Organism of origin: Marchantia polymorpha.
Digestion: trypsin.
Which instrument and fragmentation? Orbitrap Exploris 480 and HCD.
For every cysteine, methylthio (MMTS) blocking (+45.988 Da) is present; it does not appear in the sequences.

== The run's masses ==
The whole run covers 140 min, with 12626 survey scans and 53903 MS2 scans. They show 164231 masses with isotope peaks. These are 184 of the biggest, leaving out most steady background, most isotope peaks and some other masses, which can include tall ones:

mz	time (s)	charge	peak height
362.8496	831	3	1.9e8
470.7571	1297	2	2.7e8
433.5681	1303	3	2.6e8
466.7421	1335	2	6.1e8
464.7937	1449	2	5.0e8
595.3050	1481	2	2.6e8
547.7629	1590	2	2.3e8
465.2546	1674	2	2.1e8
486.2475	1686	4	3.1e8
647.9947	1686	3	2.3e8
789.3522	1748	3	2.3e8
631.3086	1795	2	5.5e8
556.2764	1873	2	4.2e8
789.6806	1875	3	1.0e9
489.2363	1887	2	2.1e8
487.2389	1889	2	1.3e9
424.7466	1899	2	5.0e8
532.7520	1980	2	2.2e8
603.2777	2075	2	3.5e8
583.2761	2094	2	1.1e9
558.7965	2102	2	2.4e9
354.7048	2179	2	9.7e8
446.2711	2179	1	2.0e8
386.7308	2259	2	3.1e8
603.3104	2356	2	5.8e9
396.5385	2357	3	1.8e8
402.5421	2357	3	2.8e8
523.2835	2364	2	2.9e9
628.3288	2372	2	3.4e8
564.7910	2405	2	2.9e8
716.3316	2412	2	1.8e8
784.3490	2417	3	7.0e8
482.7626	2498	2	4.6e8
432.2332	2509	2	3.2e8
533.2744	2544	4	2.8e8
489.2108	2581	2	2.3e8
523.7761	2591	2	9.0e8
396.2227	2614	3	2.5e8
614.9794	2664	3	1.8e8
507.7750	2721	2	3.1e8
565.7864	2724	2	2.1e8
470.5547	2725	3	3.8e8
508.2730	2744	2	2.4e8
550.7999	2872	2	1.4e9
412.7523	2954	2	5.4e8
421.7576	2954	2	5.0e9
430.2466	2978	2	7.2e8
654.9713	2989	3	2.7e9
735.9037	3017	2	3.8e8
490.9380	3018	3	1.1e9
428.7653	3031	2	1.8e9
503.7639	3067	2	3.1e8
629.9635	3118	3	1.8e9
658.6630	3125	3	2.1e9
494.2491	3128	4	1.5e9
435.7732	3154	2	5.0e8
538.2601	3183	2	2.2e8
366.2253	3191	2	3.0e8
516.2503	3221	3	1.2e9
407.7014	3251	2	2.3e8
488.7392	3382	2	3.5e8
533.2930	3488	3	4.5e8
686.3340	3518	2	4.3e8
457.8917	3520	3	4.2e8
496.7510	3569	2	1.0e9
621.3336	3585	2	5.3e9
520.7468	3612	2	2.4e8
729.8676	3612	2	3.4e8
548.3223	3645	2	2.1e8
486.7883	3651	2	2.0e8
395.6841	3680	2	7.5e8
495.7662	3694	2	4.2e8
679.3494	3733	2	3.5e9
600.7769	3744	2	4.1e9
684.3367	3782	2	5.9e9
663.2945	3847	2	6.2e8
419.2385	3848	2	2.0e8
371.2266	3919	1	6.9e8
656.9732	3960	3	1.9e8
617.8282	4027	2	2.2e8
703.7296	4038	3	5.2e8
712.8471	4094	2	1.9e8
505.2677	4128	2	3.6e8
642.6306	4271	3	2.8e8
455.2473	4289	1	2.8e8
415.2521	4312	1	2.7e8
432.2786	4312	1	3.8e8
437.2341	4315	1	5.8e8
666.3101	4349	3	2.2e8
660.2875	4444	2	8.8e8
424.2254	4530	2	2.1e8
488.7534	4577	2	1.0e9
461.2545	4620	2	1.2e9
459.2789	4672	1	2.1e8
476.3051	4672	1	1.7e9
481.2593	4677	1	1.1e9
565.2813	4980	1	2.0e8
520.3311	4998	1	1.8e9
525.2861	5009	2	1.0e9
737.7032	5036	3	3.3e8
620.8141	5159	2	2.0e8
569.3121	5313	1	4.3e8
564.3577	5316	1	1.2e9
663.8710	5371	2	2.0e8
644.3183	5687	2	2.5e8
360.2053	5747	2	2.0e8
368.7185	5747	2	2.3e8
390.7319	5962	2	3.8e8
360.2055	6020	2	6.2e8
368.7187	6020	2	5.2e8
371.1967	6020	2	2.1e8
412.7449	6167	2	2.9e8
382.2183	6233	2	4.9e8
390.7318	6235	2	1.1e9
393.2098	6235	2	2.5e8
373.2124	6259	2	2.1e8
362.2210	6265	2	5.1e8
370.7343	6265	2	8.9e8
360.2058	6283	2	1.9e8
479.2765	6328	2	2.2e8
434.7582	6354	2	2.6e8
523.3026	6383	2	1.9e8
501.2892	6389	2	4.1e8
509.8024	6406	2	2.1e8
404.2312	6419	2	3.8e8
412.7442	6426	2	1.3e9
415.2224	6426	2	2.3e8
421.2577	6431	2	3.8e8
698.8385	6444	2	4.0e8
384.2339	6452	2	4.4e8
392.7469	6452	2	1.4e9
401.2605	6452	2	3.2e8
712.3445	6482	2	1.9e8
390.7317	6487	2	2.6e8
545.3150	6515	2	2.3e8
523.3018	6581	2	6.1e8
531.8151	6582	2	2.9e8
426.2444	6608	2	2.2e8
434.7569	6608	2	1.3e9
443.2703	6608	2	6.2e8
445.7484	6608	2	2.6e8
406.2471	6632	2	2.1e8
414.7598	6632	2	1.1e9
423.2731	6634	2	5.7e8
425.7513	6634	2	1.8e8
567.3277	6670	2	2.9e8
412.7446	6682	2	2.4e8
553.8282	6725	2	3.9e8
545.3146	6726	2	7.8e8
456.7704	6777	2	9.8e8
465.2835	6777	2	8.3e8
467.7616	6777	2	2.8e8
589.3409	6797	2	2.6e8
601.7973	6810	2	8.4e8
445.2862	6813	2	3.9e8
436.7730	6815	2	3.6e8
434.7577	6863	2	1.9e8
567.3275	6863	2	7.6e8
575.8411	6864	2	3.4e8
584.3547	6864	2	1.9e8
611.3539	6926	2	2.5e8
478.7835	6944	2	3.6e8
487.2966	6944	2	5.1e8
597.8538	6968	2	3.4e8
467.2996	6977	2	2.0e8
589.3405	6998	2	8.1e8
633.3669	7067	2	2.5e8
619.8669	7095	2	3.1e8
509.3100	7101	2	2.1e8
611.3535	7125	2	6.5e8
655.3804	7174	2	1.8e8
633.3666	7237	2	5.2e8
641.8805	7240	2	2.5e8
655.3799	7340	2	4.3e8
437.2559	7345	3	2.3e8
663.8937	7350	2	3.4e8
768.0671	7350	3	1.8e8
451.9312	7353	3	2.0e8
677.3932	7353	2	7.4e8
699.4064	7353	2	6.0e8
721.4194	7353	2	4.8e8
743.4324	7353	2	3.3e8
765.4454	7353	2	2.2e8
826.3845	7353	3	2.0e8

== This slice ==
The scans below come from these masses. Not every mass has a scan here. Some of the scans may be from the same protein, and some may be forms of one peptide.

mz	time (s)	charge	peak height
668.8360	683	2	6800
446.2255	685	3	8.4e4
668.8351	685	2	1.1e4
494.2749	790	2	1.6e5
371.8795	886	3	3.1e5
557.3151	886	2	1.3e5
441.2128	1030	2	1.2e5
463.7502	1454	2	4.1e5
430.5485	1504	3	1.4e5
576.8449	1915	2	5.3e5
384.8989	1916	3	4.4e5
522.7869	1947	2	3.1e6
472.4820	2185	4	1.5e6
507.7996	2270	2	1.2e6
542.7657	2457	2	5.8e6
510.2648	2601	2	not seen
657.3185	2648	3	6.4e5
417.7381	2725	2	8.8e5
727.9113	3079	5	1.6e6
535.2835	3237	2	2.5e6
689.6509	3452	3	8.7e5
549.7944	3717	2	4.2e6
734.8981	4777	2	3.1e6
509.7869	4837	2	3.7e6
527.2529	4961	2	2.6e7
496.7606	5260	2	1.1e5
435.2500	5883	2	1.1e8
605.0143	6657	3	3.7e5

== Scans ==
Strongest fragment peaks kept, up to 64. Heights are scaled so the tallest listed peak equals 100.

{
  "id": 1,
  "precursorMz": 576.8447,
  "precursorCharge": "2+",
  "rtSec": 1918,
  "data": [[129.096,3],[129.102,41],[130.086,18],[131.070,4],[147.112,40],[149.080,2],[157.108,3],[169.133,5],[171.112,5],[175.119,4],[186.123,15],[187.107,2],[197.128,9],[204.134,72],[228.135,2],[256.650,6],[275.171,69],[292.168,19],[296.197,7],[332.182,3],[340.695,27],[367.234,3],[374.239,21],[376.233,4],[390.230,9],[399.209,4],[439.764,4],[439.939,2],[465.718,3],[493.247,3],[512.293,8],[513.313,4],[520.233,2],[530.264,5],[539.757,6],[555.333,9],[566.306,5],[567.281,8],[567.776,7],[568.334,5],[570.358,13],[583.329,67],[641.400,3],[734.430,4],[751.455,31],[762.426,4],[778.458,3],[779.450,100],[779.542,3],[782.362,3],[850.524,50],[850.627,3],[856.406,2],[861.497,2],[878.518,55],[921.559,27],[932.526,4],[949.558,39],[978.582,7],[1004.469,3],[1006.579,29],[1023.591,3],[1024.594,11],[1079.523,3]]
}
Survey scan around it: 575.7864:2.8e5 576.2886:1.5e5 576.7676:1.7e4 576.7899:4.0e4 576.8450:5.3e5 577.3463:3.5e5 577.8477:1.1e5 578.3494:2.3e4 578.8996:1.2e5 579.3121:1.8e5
Top hit: RNQLAPVVAGK
Match confidence: 0.99
Source protein: SAM domain-containing protein (MARPO_0083s0018, A0A2R6WJP4)
Peak labels:
129.10: y1-H2O
130.09: y1-NH3
147.11: y1
169.13: internal-PV-CO
171.11: internal-VA
186.12: y2-H2O
187.11: y2-NH3
197.13: internal-PV
204.13: y2
228.14: internal-VAG
275.17: y3
292.17: b5^2+
296.20: internal-PVV
332.18: b6-NH3^2+
340.70: b6^2+
367.23: internal-APVV
374.24: y4
390.23: b7^2+
399.21: b3
439.76: b8^2+
512.29: b4
555.33: a5
566.31: b5-NH3
568.33: parent-NH3^2+
570.36: y6
583.33: b5
641.40: y7
751.46: a7
762.43: b7-NH3
779.45: b7
850.52: a8
861.50: b8-NH3
878.52: b8
921.56: a9
932.53: b9-NH3
949.56: b9
978.58: a10
1006.58: b10

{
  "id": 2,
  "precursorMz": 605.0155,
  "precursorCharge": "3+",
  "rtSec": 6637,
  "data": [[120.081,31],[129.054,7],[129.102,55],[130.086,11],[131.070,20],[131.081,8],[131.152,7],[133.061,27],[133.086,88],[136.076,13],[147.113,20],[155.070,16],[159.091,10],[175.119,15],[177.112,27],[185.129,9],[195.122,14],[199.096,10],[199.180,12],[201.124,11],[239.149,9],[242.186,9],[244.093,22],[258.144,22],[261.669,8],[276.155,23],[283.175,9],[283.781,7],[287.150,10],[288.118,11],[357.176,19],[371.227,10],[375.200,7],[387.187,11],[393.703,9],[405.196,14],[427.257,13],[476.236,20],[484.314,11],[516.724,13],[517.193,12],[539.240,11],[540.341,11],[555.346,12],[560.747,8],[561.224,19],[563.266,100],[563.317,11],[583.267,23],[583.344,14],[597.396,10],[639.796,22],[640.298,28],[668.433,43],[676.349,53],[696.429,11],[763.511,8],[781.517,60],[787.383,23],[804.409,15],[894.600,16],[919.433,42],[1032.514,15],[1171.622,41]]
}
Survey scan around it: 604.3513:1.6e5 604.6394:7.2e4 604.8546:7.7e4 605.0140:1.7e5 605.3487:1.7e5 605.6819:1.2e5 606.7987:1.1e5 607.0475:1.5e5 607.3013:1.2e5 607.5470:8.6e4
Top hit: IKLELALLDQISAEEK
Match confidence: 0.99
Source protein: UTP--glucose-1-phosphate uridylyltransferase (AXG93_267s1180, A0A176VMI2)
Peak labels:
129.10: y1-H2O
130.09: y1-NH3
147.11: y1
185.13: internal-LA
201.12: internal-IS
242.19: b2
244.09: internal-DQ
258.14: y2-H2O
276.16: y2
288.12: internal-SAE
357.18: internal-LDQ
371.23: internal-KLE
387.19: y3-H2O
393.70: y7-H2O^2+
405.20: y3
427.26: internal-LELA
476.24: y4
484.31: b4
563.27: y5
597.40: b5
668.43: b6
676.35: y6
763.51: b7-H2O
781.52: b7
787.38: y7-NH3
804.41: y7
894.60: b8
919.43: y8
1032.51: y9

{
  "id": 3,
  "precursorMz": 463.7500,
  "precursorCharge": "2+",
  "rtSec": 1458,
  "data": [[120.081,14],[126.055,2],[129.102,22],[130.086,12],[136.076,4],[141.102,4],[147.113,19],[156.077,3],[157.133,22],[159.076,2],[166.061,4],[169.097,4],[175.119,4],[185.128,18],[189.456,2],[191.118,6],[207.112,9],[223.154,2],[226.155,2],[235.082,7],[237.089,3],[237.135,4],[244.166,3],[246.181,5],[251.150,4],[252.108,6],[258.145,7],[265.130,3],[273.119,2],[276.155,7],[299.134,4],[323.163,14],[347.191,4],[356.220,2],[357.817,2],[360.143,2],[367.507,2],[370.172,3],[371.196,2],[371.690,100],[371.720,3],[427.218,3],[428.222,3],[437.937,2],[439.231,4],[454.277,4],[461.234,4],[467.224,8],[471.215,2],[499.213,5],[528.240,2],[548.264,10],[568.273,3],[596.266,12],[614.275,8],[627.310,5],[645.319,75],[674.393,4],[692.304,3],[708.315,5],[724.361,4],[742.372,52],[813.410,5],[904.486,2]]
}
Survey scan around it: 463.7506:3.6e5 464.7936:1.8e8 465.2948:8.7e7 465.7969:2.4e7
Top hit: IAPPSNAEK
Match confidence: 0.99
Source protein: Protein NEOXANTHIN-DEFICIENT 1 (Mp_1g14820, A0AAF6AQ93)
Peak labels:
129.10: y1-H2O
130.09: y1-NH3
141.10: internal-AP-CO
147.11: y1
157.13: a2
169.10: internal-AP
185.13: b2
258.15: y2-H2O
273.12: internal-SNA
276.16: y2
299.13: internal-PSN
323.16: y6^2+
347.19: y3
370.17: internal-PSNA
371.69: y7^2+
461.23: y4
467.22: internal-PPSNA
499.21: internal-PSNAE
548.26: y5
596.27: internal-PPSNAE
627.31: y6-H2O
645.32: y6
724.36: y7-H2O
742.37: y7
813.41: y8

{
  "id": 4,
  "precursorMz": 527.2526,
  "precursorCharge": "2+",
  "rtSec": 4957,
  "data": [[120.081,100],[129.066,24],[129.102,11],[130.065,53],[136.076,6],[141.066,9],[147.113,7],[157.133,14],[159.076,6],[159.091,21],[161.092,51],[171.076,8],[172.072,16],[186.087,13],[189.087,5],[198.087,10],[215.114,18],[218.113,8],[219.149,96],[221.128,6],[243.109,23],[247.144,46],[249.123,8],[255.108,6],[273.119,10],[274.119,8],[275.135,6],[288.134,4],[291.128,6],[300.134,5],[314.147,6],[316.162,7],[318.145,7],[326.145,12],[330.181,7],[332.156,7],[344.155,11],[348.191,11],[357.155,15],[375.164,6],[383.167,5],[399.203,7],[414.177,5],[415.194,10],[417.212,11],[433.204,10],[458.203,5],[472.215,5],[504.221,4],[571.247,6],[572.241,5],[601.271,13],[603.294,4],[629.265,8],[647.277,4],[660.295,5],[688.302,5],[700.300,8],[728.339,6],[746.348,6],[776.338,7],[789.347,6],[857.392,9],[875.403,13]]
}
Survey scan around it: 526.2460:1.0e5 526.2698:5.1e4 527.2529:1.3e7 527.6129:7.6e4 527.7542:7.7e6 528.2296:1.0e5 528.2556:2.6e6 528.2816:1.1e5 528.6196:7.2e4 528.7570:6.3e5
Top hit: unassigned

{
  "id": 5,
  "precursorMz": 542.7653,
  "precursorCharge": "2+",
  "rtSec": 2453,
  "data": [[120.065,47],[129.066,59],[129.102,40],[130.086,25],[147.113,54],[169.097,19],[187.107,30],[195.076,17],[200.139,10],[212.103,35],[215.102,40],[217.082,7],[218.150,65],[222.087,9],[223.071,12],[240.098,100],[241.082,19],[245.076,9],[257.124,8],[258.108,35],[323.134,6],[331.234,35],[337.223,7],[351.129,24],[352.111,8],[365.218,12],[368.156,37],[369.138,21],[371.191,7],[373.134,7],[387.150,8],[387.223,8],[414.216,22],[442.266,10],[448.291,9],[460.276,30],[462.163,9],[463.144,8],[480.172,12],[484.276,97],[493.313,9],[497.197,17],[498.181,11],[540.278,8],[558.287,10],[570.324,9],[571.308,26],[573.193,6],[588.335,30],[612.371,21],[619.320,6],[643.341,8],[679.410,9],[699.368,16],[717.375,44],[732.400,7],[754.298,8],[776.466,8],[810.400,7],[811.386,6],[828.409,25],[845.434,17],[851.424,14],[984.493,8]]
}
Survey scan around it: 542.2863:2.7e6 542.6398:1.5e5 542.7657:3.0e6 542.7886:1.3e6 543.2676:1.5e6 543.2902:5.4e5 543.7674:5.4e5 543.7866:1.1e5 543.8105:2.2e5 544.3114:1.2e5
Top hit: [Gln->pyro-Glu]-QQQEQELAK
Match confidence: 0.99
Source protein: PCI domain-containing protein (AXG93_4170s1120, A0A176VMY3)
Peak labels:
129.10: y1-H2O
130.09: y1-NH3
147.11: y1
200.14: y2-H2O
212.10: a2
218.15: y2
222.09: b2-H2O
223.07: b2-NH3
240.10: b2
257.12: internal-QQ
258.11: internal-QE
331.23: y3
351.13: b3-NH3
368.16: b3
369.14: internal-EQE-H2O
371.19: internal-QEL
387.15: internal-EQE
414.22: y7-H2O^2+
442.27: y4-H2O
460.28: y4
480.17: b4-NH3
497.20: b4
570.32: y5-H2O
571.31: y5-NH3
588.34: y5
699.37: y6-H2O
717.38: y6
754.30: b6
828.41: y7-NH3
845.43: y7

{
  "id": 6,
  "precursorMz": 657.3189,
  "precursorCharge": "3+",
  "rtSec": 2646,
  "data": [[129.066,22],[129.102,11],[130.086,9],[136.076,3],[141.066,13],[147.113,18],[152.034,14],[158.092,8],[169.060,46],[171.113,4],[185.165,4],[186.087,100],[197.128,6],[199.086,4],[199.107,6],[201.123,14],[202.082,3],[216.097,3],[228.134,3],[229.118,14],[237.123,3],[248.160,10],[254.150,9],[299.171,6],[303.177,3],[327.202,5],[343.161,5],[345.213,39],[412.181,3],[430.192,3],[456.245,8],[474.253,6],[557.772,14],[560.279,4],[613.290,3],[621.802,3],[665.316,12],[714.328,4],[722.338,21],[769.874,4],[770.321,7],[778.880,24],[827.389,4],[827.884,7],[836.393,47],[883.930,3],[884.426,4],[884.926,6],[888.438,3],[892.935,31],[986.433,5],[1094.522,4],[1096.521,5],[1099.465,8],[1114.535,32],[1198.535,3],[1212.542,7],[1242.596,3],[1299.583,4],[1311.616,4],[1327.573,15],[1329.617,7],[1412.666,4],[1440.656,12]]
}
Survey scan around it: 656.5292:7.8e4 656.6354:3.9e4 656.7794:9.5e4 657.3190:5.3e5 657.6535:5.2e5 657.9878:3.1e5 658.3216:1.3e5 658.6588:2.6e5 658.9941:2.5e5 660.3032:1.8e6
Top hit: GQIDLNSQPEREEEPTK
Match confidence: 0.99
Source protein: CW-type domain-containing protein (AXG93_1593s1020, A0A176WMP6)
Peak labels:
129.10: y1-H2O
130.09: y1-NH3
147.11: y1
158.09: a2
169.06: b2-NH3
171.11: internal-PT-CO
186.09: b2
199.11: internal-PT
202.08: internal-NS
216.10: internal-SQ
228.13: internal-LN
229.12: y4-NH3^2+
248.16: y2
299.17: b3
327.20: y3-H2O
343.16: internal-DLN
345.21: y3
430.19: internal-DLNS
456.25: y4-H2O
474.25: y4
557.77: y9^2+
613.29: y10-NH3^2+
621.80: y10^2+
665.32: y11^2+
714.33: y6-H2O
722.34: y12^2+
769.87: y13-H2O^2+
778.88: y13^2+
827.39: y14-H2O^2+
827.88: y14-NH3^2+
836.39: y14^2+
883.93: y15-H2O^2+
884.43: y15-NH3^2+
884.93: y15-NH3^2+ M+1
888.44: y7
892.94: y15^2+
1096.52: y9-H2O
1114.54: y9
1242.60: y10
1311.62: y11-H2O
1329.62: y11

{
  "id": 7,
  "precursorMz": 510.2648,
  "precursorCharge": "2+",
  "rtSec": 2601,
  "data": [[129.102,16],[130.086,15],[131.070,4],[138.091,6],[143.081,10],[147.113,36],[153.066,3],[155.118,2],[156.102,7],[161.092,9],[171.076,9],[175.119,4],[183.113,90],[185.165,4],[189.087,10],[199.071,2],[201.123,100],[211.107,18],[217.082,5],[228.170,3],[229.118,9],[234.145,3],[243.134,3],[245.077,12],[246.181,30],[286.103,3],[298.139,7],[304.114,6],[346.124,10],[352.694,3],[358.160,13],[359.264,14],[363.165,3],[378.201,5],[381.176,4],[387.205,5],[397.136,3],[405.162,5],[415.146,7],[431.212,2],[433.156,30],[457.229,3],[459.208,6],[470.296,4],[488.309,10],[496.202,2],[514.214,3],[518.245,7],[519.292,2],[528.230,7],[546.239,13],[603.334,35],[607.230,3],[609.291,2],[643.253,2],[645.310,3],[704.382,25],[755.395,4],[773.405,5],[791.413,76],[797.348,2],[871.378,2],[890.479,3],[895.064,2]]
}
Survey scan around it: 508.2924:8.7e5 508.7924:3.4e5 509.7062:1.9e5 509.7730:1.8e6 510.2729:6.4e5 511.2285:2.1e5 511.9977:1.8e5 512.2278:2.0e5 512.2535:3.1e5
Top hit: EVSTDEIVK
Match confidence: 0.99
Source protein: ABC transporter B family member 28 (Mp_6g21450, A0AAF6BUJ3)
Peak labels:
129.10: y1-H2O
130.09: y1-NH3
147.11: y1
161.09: internal-ST-CO
171.08: internal-ST-H2O
189.09: internal-ST
199.07: internal-TD-H2O
201.12: a2
211.11: b2-H2O
217.08: internal-TD
228.17: y2-H2O
229.12: b2
243.13: internal-EI
245.08: internal-DE
246.18: y2
286.10: internal-STD-H2O
298.14: b3-H2O
304.11: internal-STD
346.12: internal-TDE
352.69: y6^2+
358.16: internal-DEI
359.26: y3
387.21: y7-H2O^2+
433.16: internal-STDE
457.23: internal-DEIV
459.21: internal-TDEI
470.30: y4-H2O
488.31: y4
514.21: b5-H2O
603.33: y5
643.25: b6-H2O
704.38: y6
773.41: y7-H2O
791.41: y7
890.48: y8

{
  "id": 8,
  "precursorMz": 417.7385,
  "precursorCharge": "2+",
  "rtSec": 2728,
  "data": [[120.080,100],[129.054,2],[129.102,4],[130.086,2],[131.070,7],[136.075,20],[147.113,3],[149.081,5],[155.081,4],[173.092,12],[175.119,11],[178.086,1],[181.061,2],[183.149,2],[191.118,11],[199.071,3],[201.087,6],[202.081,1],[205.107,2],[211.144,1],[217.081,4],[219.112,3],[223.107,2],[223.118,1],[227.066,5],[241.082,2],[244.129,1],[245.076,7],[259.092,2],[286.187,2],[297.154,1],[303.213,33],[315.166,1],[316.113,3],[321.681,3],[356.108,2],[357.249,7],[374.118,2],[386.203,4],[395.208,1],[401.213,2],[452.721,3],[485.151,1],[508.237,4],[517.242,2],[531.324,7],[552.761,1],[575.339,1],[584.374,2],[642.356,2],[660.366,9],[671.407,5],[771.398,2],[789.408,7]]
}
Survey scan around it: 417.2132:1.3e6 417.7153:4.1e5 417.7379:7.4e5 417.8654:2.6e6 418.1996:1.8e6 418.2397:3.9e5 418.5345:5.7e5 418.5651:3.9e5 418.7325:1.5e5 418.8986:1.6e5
Top hit: YSNLPIK
Match confidence: 0.90
Source protein: Malic enzyme (Mp_7g17310, A0AAF6C0Q8)
Peak labels:
129.10: y1-H2O
130.09: y1-NH3
136.08: immonium Y
147.11: y1
223.11: a2
357.25: y3
584.37: y5
671.41: y6

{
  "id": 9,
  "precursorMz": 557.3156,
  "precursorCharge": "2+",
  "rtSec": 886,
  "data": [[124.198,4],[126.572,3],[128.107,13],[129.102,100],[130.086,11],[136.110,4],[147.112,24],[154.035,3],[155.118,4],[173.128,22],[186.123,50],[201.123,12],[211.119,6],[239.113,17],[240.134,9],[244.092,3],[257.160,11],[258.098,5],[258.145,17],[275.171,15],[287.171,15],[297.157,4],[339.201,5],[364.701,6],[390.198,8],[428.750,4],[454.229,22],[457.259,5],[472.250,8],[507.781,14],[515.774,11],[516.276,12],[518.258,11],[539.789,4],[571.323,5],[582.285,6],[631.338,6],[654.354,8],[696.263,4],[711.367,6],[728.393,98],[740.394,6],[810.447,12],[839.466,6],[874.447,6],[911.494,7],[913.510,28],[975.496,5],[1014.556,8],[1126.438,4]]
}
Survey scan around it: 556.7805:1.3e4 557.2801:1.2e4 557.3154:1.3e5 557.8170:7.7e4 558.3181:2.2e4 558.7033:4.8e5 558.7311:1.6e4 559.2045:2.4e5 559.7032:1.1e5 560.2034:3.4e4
Top hit: VTGKPLQDQK
Match confidence: 0.99
Source protein: Malic enzyme (Mp_7g17310, A0AAF6C0Q8)
Peak labels:
129.10: y1-H2O
130.09: y1-NH3
147.11: y1
173.13: a2
186.12: internal-GK
201.12: b2
240.13: b3-H2O
244.09: internal-QD
257.16: y2-H2O
258.15: b3
275.17: y2
287.17: internal-TGK
339.20: internal-PLQ
364.70: y6^2+
390.20: y3
428.75: y7^2+
454.23: internal-PLQD
457.26: y8^2+
507.78: y9^2+
518.26: y4
582.29: internal-PLQDQ
631.34: y5
711.37: y6-NH3
728.39: y6
839.47: b8
913.51: y8
1014.56: y9

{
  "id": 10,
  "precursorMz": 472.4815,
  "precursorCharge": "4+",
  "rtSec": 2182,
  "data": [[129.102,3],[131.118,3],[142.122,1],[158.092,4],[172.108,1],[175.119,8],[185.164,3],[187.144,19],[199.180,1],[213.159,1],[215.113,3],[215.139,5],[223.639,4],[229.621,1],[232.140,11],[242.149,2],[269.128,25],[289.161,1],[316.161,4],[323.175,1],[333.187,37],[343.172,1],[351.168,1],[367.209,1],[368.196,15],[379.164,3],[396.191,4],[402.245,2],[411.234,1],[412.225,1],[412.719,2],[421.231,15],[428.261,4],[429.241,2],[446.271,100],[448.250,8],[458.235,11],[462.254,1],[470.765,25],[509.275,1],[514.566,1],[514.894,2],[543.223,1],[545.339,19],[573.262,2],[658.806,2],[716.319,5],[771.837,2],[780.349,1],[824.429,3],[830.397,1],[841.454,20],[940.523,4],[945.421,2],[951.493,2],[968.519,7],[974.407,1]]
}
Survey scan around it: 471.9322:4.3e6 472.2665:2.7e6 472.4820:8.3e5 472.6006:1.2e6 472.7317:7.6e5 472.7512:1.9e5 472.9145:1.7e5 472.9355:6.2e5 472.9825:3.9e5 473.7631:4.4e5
Top hit: TLLQDGADKDEKDPEGR
Match confidence: 0.99
Source protein: Uncharacterized protein (AXG93_2767s1050, A0A176VXI4)
Peak labels:
158.09: y1-NH3
175.12: y1
187.14: a2
215.11: y2-NH3
215.14: b2
229.62: y4^2+
232.14: y2
343.17: y3-H2O
458.24: y4
573.26: y5
658.81: y12^2+
716.32: y13^2+
771.84: y14-NH3^2+
780.35: y14^2+
830.40: y7
945.42: y8

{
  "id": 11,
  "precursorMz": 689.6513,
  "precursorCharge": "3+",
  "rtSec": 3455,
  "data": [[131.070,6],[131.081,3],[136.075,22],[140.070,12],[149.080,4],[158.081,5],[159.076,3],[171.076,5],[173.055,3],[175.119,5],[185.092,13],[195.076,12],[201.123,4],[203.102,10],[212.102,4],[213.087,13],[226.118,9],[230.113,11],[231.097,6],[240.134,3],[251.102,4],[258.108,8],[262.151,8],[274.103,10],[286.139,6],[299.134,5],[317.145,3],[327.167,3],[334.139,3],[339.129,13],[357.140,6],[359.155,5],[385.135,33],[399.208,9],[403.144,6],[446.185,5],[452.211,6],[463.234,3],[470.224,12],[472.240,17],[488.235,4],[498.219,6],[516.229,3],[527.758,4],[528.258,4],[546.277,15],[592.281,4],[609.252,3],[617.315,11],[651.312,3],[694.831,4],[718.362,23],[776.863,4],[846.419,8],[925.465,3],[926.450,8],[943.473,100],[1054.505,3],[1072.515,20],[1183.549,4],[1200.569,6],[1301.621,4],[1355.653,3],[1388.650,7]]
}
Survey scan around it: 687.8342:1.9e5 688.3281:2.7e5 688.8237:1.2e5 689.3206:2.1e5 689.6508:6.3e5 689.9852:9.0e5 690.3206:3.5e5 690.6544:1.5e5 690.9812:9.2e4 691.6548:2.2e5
Top hit: ETGDIYSTQEPQTAFHSR
Match confidence: 0.99
Source protein: PCI domain-containing protein (AXG93_4170s1120, A0A176VMY3)
Peak labels:
131.08: internal-TG-CO
136.08: immonium Y
159.08: internal-TG
173.06: internal-GD
175.12: y1
203.10: a2
212.10: internal-TQ-H2O
213.09: b2-H2O
226.12: internal-PQ
230.11: internal-TQ
231.10: b2
251.10: internal-YS
258.11: internal-QE
262.15: y2
274.10: internal-TGD
286.14: internal-GDI
299.13: internal-STQ-H2O
317.15: internal-STQ
327.17: internal-PQT
359.16: internal-TQE
385.14: b4-H2O
399.21: y3
403.14: b4
446.19: internal-STQE
463.23: y8-H2O^2+
472.24: y8^2+
488.24: a5
498.22: b5-H2O
516.23: b5
527.76: y9-H2O^2+
528.26: y9-H2O^2+ M+1
546.28: y4
592.28: y10-NH3^2+
617.32: y5
651.31: y11^2+
694.83: y12^2+
718.36: y6
846.42: y7
925.47: y8-H2O
926.45: y8-NH3
943.47: y8
1054.51: y9-H2O
1072.52: y9
1183.55: y10-NH3
1200.57: y10
1301.62: y11
1388.65: y12

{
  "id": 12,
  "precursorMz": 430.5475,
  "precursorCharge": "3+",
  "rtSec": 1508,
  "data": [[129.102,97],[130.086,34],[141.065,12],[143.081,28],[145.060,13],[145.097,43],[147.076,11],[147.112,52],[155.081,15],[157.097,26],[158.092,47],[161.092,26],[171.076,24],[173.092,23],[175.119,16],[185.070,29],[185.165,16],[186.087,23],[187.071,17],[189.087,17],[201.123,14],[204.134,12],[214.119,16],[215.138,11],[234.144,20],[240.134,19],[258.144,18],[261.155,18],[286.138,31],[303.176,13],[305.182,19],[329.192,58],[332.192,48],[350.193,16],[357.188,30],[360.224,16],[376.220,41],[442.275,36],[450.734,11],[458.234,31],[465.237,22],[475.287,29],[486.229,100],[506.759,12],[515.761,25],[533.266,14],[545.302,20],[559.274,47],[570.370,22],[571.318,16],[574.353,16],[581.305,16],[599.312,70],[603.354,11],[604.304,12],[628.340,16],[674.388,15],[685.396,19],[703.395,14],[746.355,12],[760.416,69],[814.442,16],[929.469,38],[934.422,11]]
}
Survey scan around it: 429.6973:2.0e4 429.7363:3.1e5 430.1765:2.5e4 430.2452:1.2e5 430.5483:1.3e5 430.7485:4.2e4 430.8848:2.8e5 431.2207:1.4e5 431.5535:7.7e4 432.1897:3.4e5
Top hit: ATSTDEDKLGPR
Match confidence: 0.99
Source protein: ABC transporter B family member 28 (Mp_6g21450, A0AAF6BUJ3)
Peak labels:
145.10: a2
155.08: b2-H2O
158.09: y1-NH3
173.09: b2
175.12: y1
329.19: y3
442.28: y4
465.24: y8^2+
506.76: y9-H2O^2+
515.76: y9^2+
559.27: y10^2+
570.37: y5
685.40: y6
814.44: y7
929.47: y8
Likely co-fragmented peptide: VGEVVAASK [z=2] - y1 147.11, b2 157.10, y2 234.14, b3 286.14, y3 305.18, y4 376.22, y5 475.29, y6 574.35, y7 703.40, y8 760.42

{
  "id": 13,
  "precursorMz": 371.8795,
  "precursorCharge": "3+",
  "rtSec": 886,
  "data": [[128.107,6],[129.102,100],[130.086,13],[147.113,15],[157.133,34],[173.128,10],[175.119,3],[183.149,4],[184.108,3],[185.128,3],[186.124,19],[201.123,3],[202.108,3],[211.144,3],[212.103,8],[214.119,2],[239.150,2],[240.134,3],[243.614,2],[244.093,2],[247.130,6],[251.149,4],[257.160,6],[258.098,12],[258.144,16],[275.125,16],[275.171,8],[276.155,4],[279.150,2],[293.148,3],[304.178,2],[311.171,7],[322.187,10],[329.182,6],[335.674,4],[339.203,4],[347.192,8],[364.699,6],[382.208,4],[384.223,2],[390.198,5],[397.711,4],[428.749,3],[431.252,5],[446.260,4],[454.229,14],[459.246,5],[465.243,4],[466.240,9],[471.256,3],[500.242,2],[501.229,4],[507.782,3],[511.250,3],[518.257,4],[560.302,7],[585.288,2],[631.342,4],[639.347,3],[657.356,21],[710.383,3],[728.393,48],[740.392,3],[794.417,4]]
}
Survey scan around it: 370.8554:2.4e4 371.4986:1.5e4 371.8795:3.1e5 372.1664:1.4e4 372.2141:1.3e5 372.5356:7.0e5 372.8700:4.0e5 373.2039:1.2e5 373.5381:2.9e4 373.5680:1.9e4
Same neutral mass as scan 9, at another charge and at about the same time. Recurring here: scan 9's y2, y3, y4, y5, y6, y6^2+, y7^2+ and y9^2+.
Top hit: VTGKPLQDQK
Match confidence: 0.99
Source protein: Malic enzyme (Mp_7g17310, A0AAF6C0Q8)
Peak labels:
129.10: y1-H2O
130.09: y1-NH3
147.11: y1
173.13: a2
201.12: b2
240.13: b3-H2O
257.16: y2-H2O
258.14: b3
275.17: y2
339.20: internal-PLQ
364.70: y6^2+
384.22: internal-TGKP
390.20: y3
428.75: y7^2+
454.23: internal-PLQD
500.24: y4-H2O
501.23: y4-NH3
507.78: y9^2+
518.26: y4
631.34: y5
710.38: y6-H2O
728.39: y6

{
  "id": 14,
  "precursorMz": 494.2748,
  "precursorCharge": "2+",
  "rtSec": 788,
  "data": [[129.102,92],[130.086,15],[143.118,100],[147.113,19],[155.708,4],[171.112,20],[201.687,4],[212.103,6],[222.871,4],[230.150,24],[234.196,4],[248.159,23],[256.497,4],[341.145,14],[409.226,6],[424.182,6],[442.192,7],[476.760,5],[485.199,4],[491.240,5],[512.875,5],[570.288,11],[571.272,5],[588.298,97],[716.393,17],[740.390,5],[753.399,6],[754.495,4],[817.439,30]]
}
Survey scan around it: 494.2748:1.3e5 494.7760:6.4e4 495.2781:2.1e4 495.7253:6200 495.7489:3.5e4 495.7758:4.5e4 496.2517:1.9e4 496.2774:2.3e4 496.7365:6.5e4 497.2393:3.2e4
Top hit: GITKPNETK
Match confidence: 0.99
Source protein: DnaJ protein ERDJ3B (AXG93_2294s1190, A0A176WG55)
Peak labels:
129.10: y1-H2O
130.09: y1-NH3
143.12: a2
147.11: y1
171.11: b2
212.10: internal-PN
230.15: y2-H2O
248.16: y2
341.15: internal-PNE
409.23: y7^2+
442.19: internal-PNET
491.24: y4
570.29: y5-H2O
571.27: y5-NH3
588.30: y5
716.39: y6
740.39: b7
817.44: y7

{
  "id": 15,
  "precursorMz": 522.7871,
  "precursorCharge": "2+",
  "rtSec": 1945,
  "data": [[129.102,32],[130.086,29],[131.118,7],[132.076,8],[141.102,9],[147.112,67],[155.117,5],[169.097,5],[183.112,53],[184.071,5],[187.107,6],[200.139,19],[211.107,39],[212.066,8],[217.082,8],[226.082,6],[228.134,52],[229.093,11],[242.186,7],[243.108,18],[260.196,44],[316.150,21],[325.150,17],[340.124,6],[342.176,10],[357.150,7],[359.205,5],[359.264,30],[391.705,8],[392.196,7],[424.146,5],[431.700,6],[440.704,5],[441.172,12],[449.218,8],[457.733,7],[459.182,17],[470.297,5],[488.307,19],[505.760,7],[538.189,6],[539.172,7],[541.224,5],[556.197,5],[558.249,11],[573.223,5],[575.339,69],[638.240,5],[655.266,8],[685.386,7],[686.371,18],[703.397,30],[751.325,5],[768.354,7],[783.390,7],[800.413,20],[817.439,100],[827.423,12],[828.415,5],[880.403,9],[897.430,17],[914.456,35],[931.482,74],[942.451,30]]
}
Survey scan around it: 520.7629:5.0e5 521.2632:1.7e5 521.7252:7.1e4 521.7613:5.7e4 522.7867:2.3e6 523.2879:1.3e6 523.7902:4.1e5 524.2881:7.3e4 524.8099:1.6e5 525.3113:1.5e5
Top hit: LNNQSEVLK
Match confidence: 0.99
Source protein: Uncharacterized protein (AXG93_2767s1050, A0A176VXI4)
Peak labels:
129.10: y1-H2O
130.09: y1-NH3
147.11: y1
200.14: a2
211.11: b2-NH3
217.08: internal-SE
228.13: b2
229.09: internal-NN
242.19: y2-H2O
243.11: internal-NQ
260.20: y2
316.15: internal-SEV
325.15: b3-NH3
342.18: b3
357.15: internal-NNQ
359.26: y3
457.73: y8-NH3^2+
459.18: internal-NQSE
470.30: y4-H2O
488.31: y4
575.34: y5
685.39: y6-H2O
686.37: y6-NH3
703.40: y6
768.35: b7-NH3
800.41: y7-NH3
817.44: y7
914.46: y8-NH3
931.48: y8

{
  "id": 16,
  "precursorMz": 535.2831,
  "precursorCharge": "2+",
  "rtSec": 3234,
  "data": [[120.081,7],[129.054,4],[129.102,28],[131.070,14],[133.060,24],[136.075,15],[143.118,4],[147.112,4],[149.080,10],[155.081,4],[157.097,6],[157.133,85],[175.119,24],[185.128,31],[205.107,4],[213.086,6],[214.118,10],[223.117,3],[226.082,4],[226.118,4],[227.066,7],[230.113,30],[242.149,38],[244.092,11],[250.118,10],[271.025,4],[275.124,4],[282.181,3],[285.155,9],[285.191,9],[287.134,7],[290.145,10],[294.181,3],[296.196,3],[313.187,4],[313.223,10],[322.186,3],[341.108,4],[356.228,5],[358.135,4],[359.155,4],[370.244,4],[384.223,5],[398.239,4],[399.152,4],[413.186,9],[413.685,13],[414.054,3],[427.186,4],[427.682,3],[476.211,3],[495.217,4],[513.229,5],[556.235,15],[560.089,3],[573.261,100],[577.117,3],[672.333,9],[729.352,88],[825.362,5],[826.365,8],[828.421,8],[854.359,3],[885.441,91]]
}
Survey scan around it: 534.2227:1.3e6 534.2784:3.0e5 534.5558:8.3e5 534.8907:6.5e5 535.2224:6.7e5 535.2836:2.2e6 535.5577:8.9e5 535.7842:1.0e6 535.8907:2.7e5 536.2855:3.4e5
Top hit: AIGVGVPGEDR
Match confidence: 0.99
Source protein: Uncharacterized protein (AXG93_2767s1050, A0A176VXI4)
Peak labels:
129.10: internal-GV-CO
155.08: internal-PG
157.10: internal-GV
157.13: a2
175.12: y1
185.13: b2
214.12: internal-GVG
242.15: b3
287.13: y5^2+
290.15: y2
313.19: internal-GVGV
370.24: a5
398.24: b5
399.15: internal-PGED
476.21: y4
556.24: y5-NH3
573.26: y5
672.33: y6
729.35: y7
828.42: y8
885.44: y9

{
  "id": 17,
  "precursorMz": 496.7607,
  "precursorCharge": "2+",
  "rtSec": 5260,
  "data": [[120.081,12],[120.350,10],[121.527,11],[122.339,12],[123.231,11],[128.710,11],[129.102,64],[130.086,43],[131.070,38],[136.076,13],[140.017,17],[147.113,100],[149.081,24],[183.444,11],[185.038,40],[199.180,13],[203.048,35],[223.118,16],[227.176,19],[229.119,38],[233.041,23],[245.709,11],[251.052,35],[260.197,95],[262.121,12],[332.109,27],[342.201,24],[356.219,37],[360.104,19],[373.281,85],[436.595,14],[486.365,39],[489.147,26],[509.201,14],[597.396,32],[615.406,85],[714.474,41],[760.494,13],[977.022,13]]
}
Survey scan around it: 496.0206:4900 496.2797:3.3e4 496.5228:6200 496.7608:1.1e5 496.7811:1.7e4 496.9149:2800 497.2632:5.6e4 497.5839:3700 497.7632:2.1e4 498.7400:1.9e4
Top hit: ECVEILLK
Match confidence: 0.99
Source protein: Uncharacterized protein (AXG93_2767s1050, A0A176VXI4)
Peak labels:
129.10: y1-H2O
130.09: y1-NH3
147.11: y1
199.18: internal-IL-CO
227.18: internal-IL
229.12: internal-VE
251.05: a2
260.20: y2
342.20: internal-VEI
356.22: internal-EIL
360.10: b3-H2O
373.28: y3
486.37: y4
489.15: b4-H2O
597.40: y5-H2O
615.41: y5
714.47: y6

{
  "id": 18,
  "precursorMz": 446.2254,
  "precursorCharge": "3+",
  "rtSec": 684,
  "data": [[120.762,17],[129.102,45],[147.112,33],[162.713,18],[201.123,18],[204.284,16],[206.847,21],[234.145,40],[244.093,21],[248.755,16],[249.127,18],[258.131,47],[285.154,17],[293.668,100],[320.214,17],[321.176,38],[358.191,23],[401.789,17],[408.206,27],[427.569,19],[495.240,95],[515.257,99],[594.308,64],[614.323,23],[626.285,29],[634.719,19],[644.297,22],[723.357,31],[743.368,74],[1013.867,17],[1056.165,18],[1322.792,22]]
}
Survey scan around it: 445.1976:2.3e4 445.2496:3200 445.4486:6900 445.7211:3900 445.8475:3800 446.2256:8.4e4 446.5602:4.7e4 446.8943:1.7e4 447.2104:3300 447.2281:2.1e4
Top hit: RKDDVEVSSSSK
Match confidence: 0.99
Source protein: CW-type domain-containing protein (AXG93_1593s1020, A0A176WMP6)
Peak labels:
129.10: y1-H2O
147.11: y1
234.15: y2
249.13: b4-H2O^2+
258.13: b4^2+
321.18: y3
408.21: y4
495.24: y5
515.26: b4
594.31: y6
614.32: b5
723.36: y7
743.37: b6

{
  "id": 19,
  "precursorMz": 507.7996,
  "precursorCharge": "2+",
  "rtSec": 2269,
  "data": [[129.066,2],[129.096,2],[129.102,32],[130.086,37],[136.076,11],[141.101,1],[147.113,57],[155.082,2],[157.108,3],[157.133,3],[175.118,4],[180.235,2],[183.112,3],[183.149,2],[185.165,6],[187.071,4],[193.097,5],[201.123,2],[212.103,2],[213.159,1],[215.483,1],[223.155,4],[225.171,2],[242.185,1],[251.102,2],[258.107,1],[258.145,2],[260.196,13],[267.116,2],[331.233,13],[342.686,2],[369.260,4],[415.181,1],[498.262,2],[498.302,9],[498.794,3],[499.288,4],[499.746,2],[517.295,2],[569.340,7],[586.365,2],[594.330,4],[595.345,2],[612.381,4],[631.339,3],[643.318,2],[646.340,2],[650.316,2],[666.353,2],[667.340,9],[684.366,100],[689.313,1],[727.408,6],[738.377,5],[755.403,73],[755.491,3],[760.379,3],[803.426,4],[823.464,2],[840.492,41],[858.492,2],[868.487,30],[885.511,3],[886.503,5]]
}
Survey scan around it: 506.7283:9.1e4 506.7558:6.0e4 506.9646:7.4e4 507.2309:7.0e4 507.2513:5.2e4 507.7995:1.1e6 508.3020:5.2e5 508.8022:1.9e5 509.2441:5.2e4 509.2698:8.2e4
Top hit: RLVEADALK
Match confidence: 0.99
Source protein: UTP--glucose-1-phosphate uridylyltransferase (AXG93_267s1180, A0A176VMI2)
Peak labels:
129.10: y1-H2O
130.09: y1-NH3
147.11: y1
185.17: internal-LV-CO
187.07: internal-AD
213.16: internal-LV
242.19: y2-H2O
258.11: internal-ADA
260.20: y2
331.23: y3
342.69: b6^2+
369.26: b3
415.18: internal-VEAD
498.30: b4
498.79: parent-H2O^2+
499.29: parent-NH3^2+
517.30: y5
569.34: b5
646.34: y6
666.35: b6-H2O
667.34: b6-NH3
684.37: b6
727.41: a7
738.38: b7-NH3
755.40: b7
840.49: a8
858.49: y8
868.49: b8

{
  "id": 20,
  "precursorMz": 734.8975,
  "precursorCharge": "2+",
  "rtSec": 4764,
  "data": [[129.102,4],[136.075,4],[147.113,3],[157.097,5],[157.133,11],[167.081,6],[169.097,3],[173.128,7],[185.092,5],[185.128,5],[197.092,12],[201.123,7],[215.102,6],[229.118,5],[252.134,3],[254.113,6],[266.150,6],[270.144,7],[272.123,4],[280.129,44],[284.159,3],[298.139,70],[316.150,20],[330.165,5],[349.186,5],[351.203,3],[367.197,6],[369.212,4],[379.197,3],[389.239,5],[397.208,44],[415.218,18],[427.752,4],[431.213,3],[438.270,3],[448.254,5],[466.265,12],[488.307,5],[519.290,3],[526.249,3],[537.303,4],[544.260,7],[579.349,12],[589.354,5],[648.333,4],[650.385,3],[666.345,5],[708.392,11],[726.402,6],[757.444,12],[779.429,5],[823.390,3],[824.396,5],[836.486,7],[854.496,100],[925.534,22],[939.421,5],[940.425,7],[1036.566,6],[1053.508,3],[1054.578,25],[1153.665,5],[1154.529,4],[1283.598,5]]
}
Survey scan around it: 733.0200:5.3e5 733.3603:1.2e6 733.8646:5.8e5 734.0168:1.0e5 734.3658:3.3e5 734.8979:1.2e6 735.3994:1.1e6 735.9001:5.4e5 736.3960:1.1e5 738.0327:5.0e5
Top hit: [Acetyl]-ATTVEAPPATVIEK
Match confidence: 0.99
Source protein: UTP--glucose-1-phosphate uridylyltransferase (AXG93_267s1180, A0A176VMI2)
Peak labels:
129.10: y1-H2O
147.11: y1
169.10: internal-AP
173.13: internal-TV-CO
197.09: b2-H2O
201.12: internal-TV
215.10: b2
229.12: internal-VE
252.13: internal-PAT-H2O
266.15: internal-APP
270.14: internal-PAT
298.14: b3-H2O
316.15: b3
330.17: internal-TVE
367.20: internal-PPAT
369.21: internal-PATV
389.24: y3
397.21: b4-H2O
415.22: b4
427.75: y8^2+
431.21: internal-TTVE
466.27: internal-PPATV
488.31: y4
526.25: b5-H2O
544.26: b5
579.35: internal-PPATVI
589.35: y5
757.44: y7
836.49: y8-H2O
854.50: y8
925.53: y9
1036.57: y10-H2O
1054.58: y10

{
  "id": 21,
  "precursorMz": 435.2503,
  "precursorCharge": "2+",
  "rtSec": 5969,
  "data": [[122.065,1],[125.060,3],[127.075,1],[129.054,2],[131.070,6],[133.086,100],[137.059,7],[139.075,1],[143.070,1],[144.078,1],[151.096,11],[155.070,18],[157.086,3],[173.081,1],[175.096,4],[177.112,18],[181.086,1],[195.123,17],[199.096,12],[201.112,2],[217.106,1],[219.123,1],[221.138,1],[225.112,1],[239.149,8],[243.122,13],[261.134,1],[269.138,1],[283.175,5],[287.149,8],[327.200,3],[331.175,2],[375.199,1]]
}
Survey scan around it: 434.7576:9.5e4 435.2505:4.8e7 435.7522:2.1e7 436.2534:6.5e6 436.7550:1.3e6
Top hit: unassigned

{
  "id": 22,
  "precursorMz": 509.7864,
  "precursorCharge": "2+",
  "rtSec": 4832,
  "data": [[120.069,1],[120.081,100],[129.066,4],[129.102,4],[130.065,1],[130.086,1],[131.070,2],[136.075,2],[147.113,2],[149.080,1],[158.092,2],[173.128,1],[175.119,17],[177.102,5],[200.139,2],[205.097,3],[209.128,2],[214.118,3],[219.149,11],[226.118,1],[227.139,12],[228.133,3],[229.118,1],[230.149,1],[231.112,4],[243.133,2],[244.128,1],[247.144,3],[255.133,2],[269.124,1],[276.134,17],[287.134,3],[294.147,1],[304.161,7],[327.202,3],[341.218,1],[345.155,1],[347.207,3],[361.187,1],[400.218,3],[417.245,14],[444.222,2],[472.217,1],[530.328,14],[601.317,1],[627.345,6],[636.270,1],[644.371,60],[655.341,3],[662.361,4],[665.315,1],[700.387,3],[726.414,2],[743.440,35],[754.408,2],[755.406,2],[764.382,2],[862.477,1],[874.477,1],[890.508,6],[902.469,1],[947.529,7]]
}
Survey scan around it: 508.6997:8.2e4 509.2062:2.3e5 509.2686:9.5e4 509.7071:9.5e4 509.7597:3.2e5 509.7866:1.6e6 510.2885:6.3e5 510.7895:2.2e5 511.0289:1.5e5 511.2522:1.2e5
Top hit: AGFVNLIER
Match confidence: 0.99
Source protein: UTP--glucose-1-phosphate uridylyltransferase (AXG93_267s1180, A0A176VMI2)
Peak labels:
120.08: immonium F
129.07: b2
158.09: y1-NH3
175.12: y1
177.10: internal-GF-CO
200.14: internal-NL-CO
205.10: internal-GF
214.12: internal-VN
219.15: internal-FV-CO
228.13: internal-NL
243.13: internal-IE
247.14: internal-FV
276.13: b3
287.13: y2-NH3
304.16: y2
327.20: internal-VNL
341.22: internal-NLI
361.19: internal-FVN
400.22: y3-NH3
417.25: y3
472.22: b5-NH3
530.33: y4
627.35: y5-NH3
644.37: y5
726.41: y6-NH3
743.44: y6
890.51: y7
947.53: y8

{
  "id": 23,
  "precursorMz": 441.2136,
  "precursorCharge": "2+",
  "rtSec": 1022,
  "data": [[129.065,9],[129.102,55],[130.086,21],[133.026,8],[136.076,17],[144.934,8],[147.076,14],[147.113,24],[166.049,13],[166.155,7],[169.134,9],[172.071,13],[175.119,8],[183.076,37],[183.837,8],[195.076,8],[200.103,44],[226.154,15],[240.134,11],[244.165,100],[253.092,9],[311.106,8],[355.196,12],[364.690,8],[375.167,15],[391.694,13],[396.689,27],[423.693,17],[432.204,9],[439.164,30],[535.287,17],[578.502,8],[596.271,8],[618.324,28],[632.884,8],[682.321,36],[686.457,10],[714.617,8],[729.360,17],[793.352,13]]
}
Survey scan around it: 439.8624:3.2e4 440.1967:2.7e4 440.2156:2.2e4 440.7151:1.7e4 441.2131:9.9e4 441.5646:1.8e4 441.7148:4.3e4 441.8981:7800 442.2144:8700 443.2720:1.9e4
Top hit: AQM[Oxidation]YQPK
Match confidence: 0.98
Source protein: Malic enzyme (Mp_7g17310, A0AAF6C0Q8)
Peak labels:
129.10: y1-H2O
130.09: y1-NH3
136.08: immonium Y
147.11: y1
183.08: b2-NH3
200.10: b2
226.15: y2-H2O
244.17: y2
311.11: internal-M[Oxidation]Y
355.20: y3-NH3
432.20: parent-H2O^2+
439.16: internal-QM[Oxidation]Y
535.29: y4
618.32: y5-CH4SO
682.32: y5
793.35: y6-NH3

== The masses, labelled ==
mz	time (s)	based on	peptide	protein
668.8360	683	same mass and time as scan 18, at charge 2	RKDDVEVSSSSK	CW-type domain-containing protein (A0A176WMP6)
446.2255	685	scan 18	RKDDVEVSSSSK	CW-type domain-containing protein (A0A176WMP6)
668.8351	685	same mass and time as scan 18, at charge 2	RKDDVEVSSSSK	CW-type domain-containing protein (A0A176WMP6)
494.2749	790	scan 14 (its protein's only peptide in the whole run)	GITKPNETK	DnaJ protein ERDJ3B (A0A176WG55) (rests on one peptide)
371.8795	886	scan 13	VTGKPLQDQK	Malic enzyme (A0AAF6C0Q8)
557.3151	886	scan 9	VTGKPLQDQK	Malic enzyme (A0AAF6C0Q8)
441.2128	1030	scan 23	AQM[Oxidation]YQPK	Malic enzyme (A0AAF6C0Q8)
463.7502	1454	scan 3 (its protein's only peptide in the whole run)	IAPPSNAEK	Protein NEOXANTHIN-DEFICIENT 1 (A0AAF6AQ93) (rests on one peptide)
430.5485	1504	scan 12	ATSTDEDKLGPR	ABC transporter B family member 28 (A0AAF6BUJ3)
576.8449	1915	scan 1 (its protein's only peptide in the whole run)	RNQLAPVVAGK	SAM domain-containing protein (A0A2R6WJP4) (rests on one peptide)
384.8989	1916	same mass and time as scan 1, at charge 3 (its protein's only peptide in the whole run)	RNQLAPVVAGK	SAM domain-containing protein (A0A2R6WJP4) (rests on one peptide)
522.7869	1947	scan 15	LNNQSEVLK	Uncharacterized protein (A0A176VXI4)
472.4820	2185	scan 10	TLLQDGADKDEKDPEGR	Uncharacterized protein (A0A176VXI4)
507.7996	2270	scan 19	RLVEADALK	UTP--glucose-1-phosphate uridylyltransferase (A0A176VMI2)
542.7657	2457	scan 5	[Gln->pyro-Glu]-QQQEQELAK	PCI domain-containing protein (A0A176VMY3)
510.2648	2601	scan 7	EVSTDEIVK	ABC transporter B family member 28 (A0AAF6BUJ3)
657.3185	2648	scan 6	GQIDLNSQPEREEEPTK	CW-type domain-containing protein (A0A176WMP6)
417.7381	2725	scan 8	YSNLPIK	Malic enzyme (A0AAF6C0Q8)
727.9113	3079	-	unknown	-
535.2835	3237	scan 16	AIGVGVPGEDR	Uncharacterized protein (A0A176VXI4)
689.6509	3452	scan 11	ETGDIYSTQEPQTAFHSR	PCI domain-containing protein (A0A176VMY3)
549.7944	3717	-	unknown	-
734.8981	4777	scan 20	[Acetyl]-ATTVEAPPATVIEK	UTP--glucose-1-phosphate uridylyltransferase (A0A176VMI2)
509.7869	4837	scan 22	AGFVNLIER	UTP--glucose-1-phosphate uridylyltransferase (A0A176VMI2)
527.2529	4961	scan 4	unknown	-
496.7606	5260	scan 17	ECVEILLK	Uncharacterized protein (A0A176VXI4)
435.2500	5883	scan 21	likely a PEG-type polymer or detergent, in a series with steps of C2H4O	-
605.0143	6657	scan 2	IKLELALLDQISAEEK	UTP--glucose-1-phosphate uridylyltransferase (A0A176VMI2)

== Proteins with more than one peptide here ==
- Scans 2, 19, 20 and 22: 4 peptides of UTP--glucose-1-phosphate uridylyltransferase (AXG93_267s1180, A0A176VMI2). These scans cover residues 2-40 and 311-319 of its 476 residues.
- Scans 5 and 11: 2 peptides of PCI domain-containing protein (AXG93_4170s1120, A0A176VMY3). These scans cover residues 838-855 and 891-899 of its 909 residues.
- Scans 6 and 18: 2 peptides of CW-type domain-containing protein (AXG93_1593s1020, A0A176WMP6). These scans cover residues 995-1006 and 1070-1086 of its 1187 residues.
- Scans 7 and 12: 2 peptides of ABC transporter B family member 28 (Mp_6g21450, A0AAF6BUJ3). These scans cover residues 497-508 and 624-632 of its 764 residues.
- Scans 8, 9, 13 and 23: 3 peptides of Malic enzyme (Mp_7g17310, A0AAF6C0Q8). These scans cover residues 235-244, 491-497 and 577-583 of its 1019 residues.
- Scans 10, 15, 16 and 17: 4 peptides of Uncharacterized protein (AXG93_2767s1050, A0A176VXI4). These scans cover residues 192-202, 240-256, 302-309 and 330-338 of its 346 residues.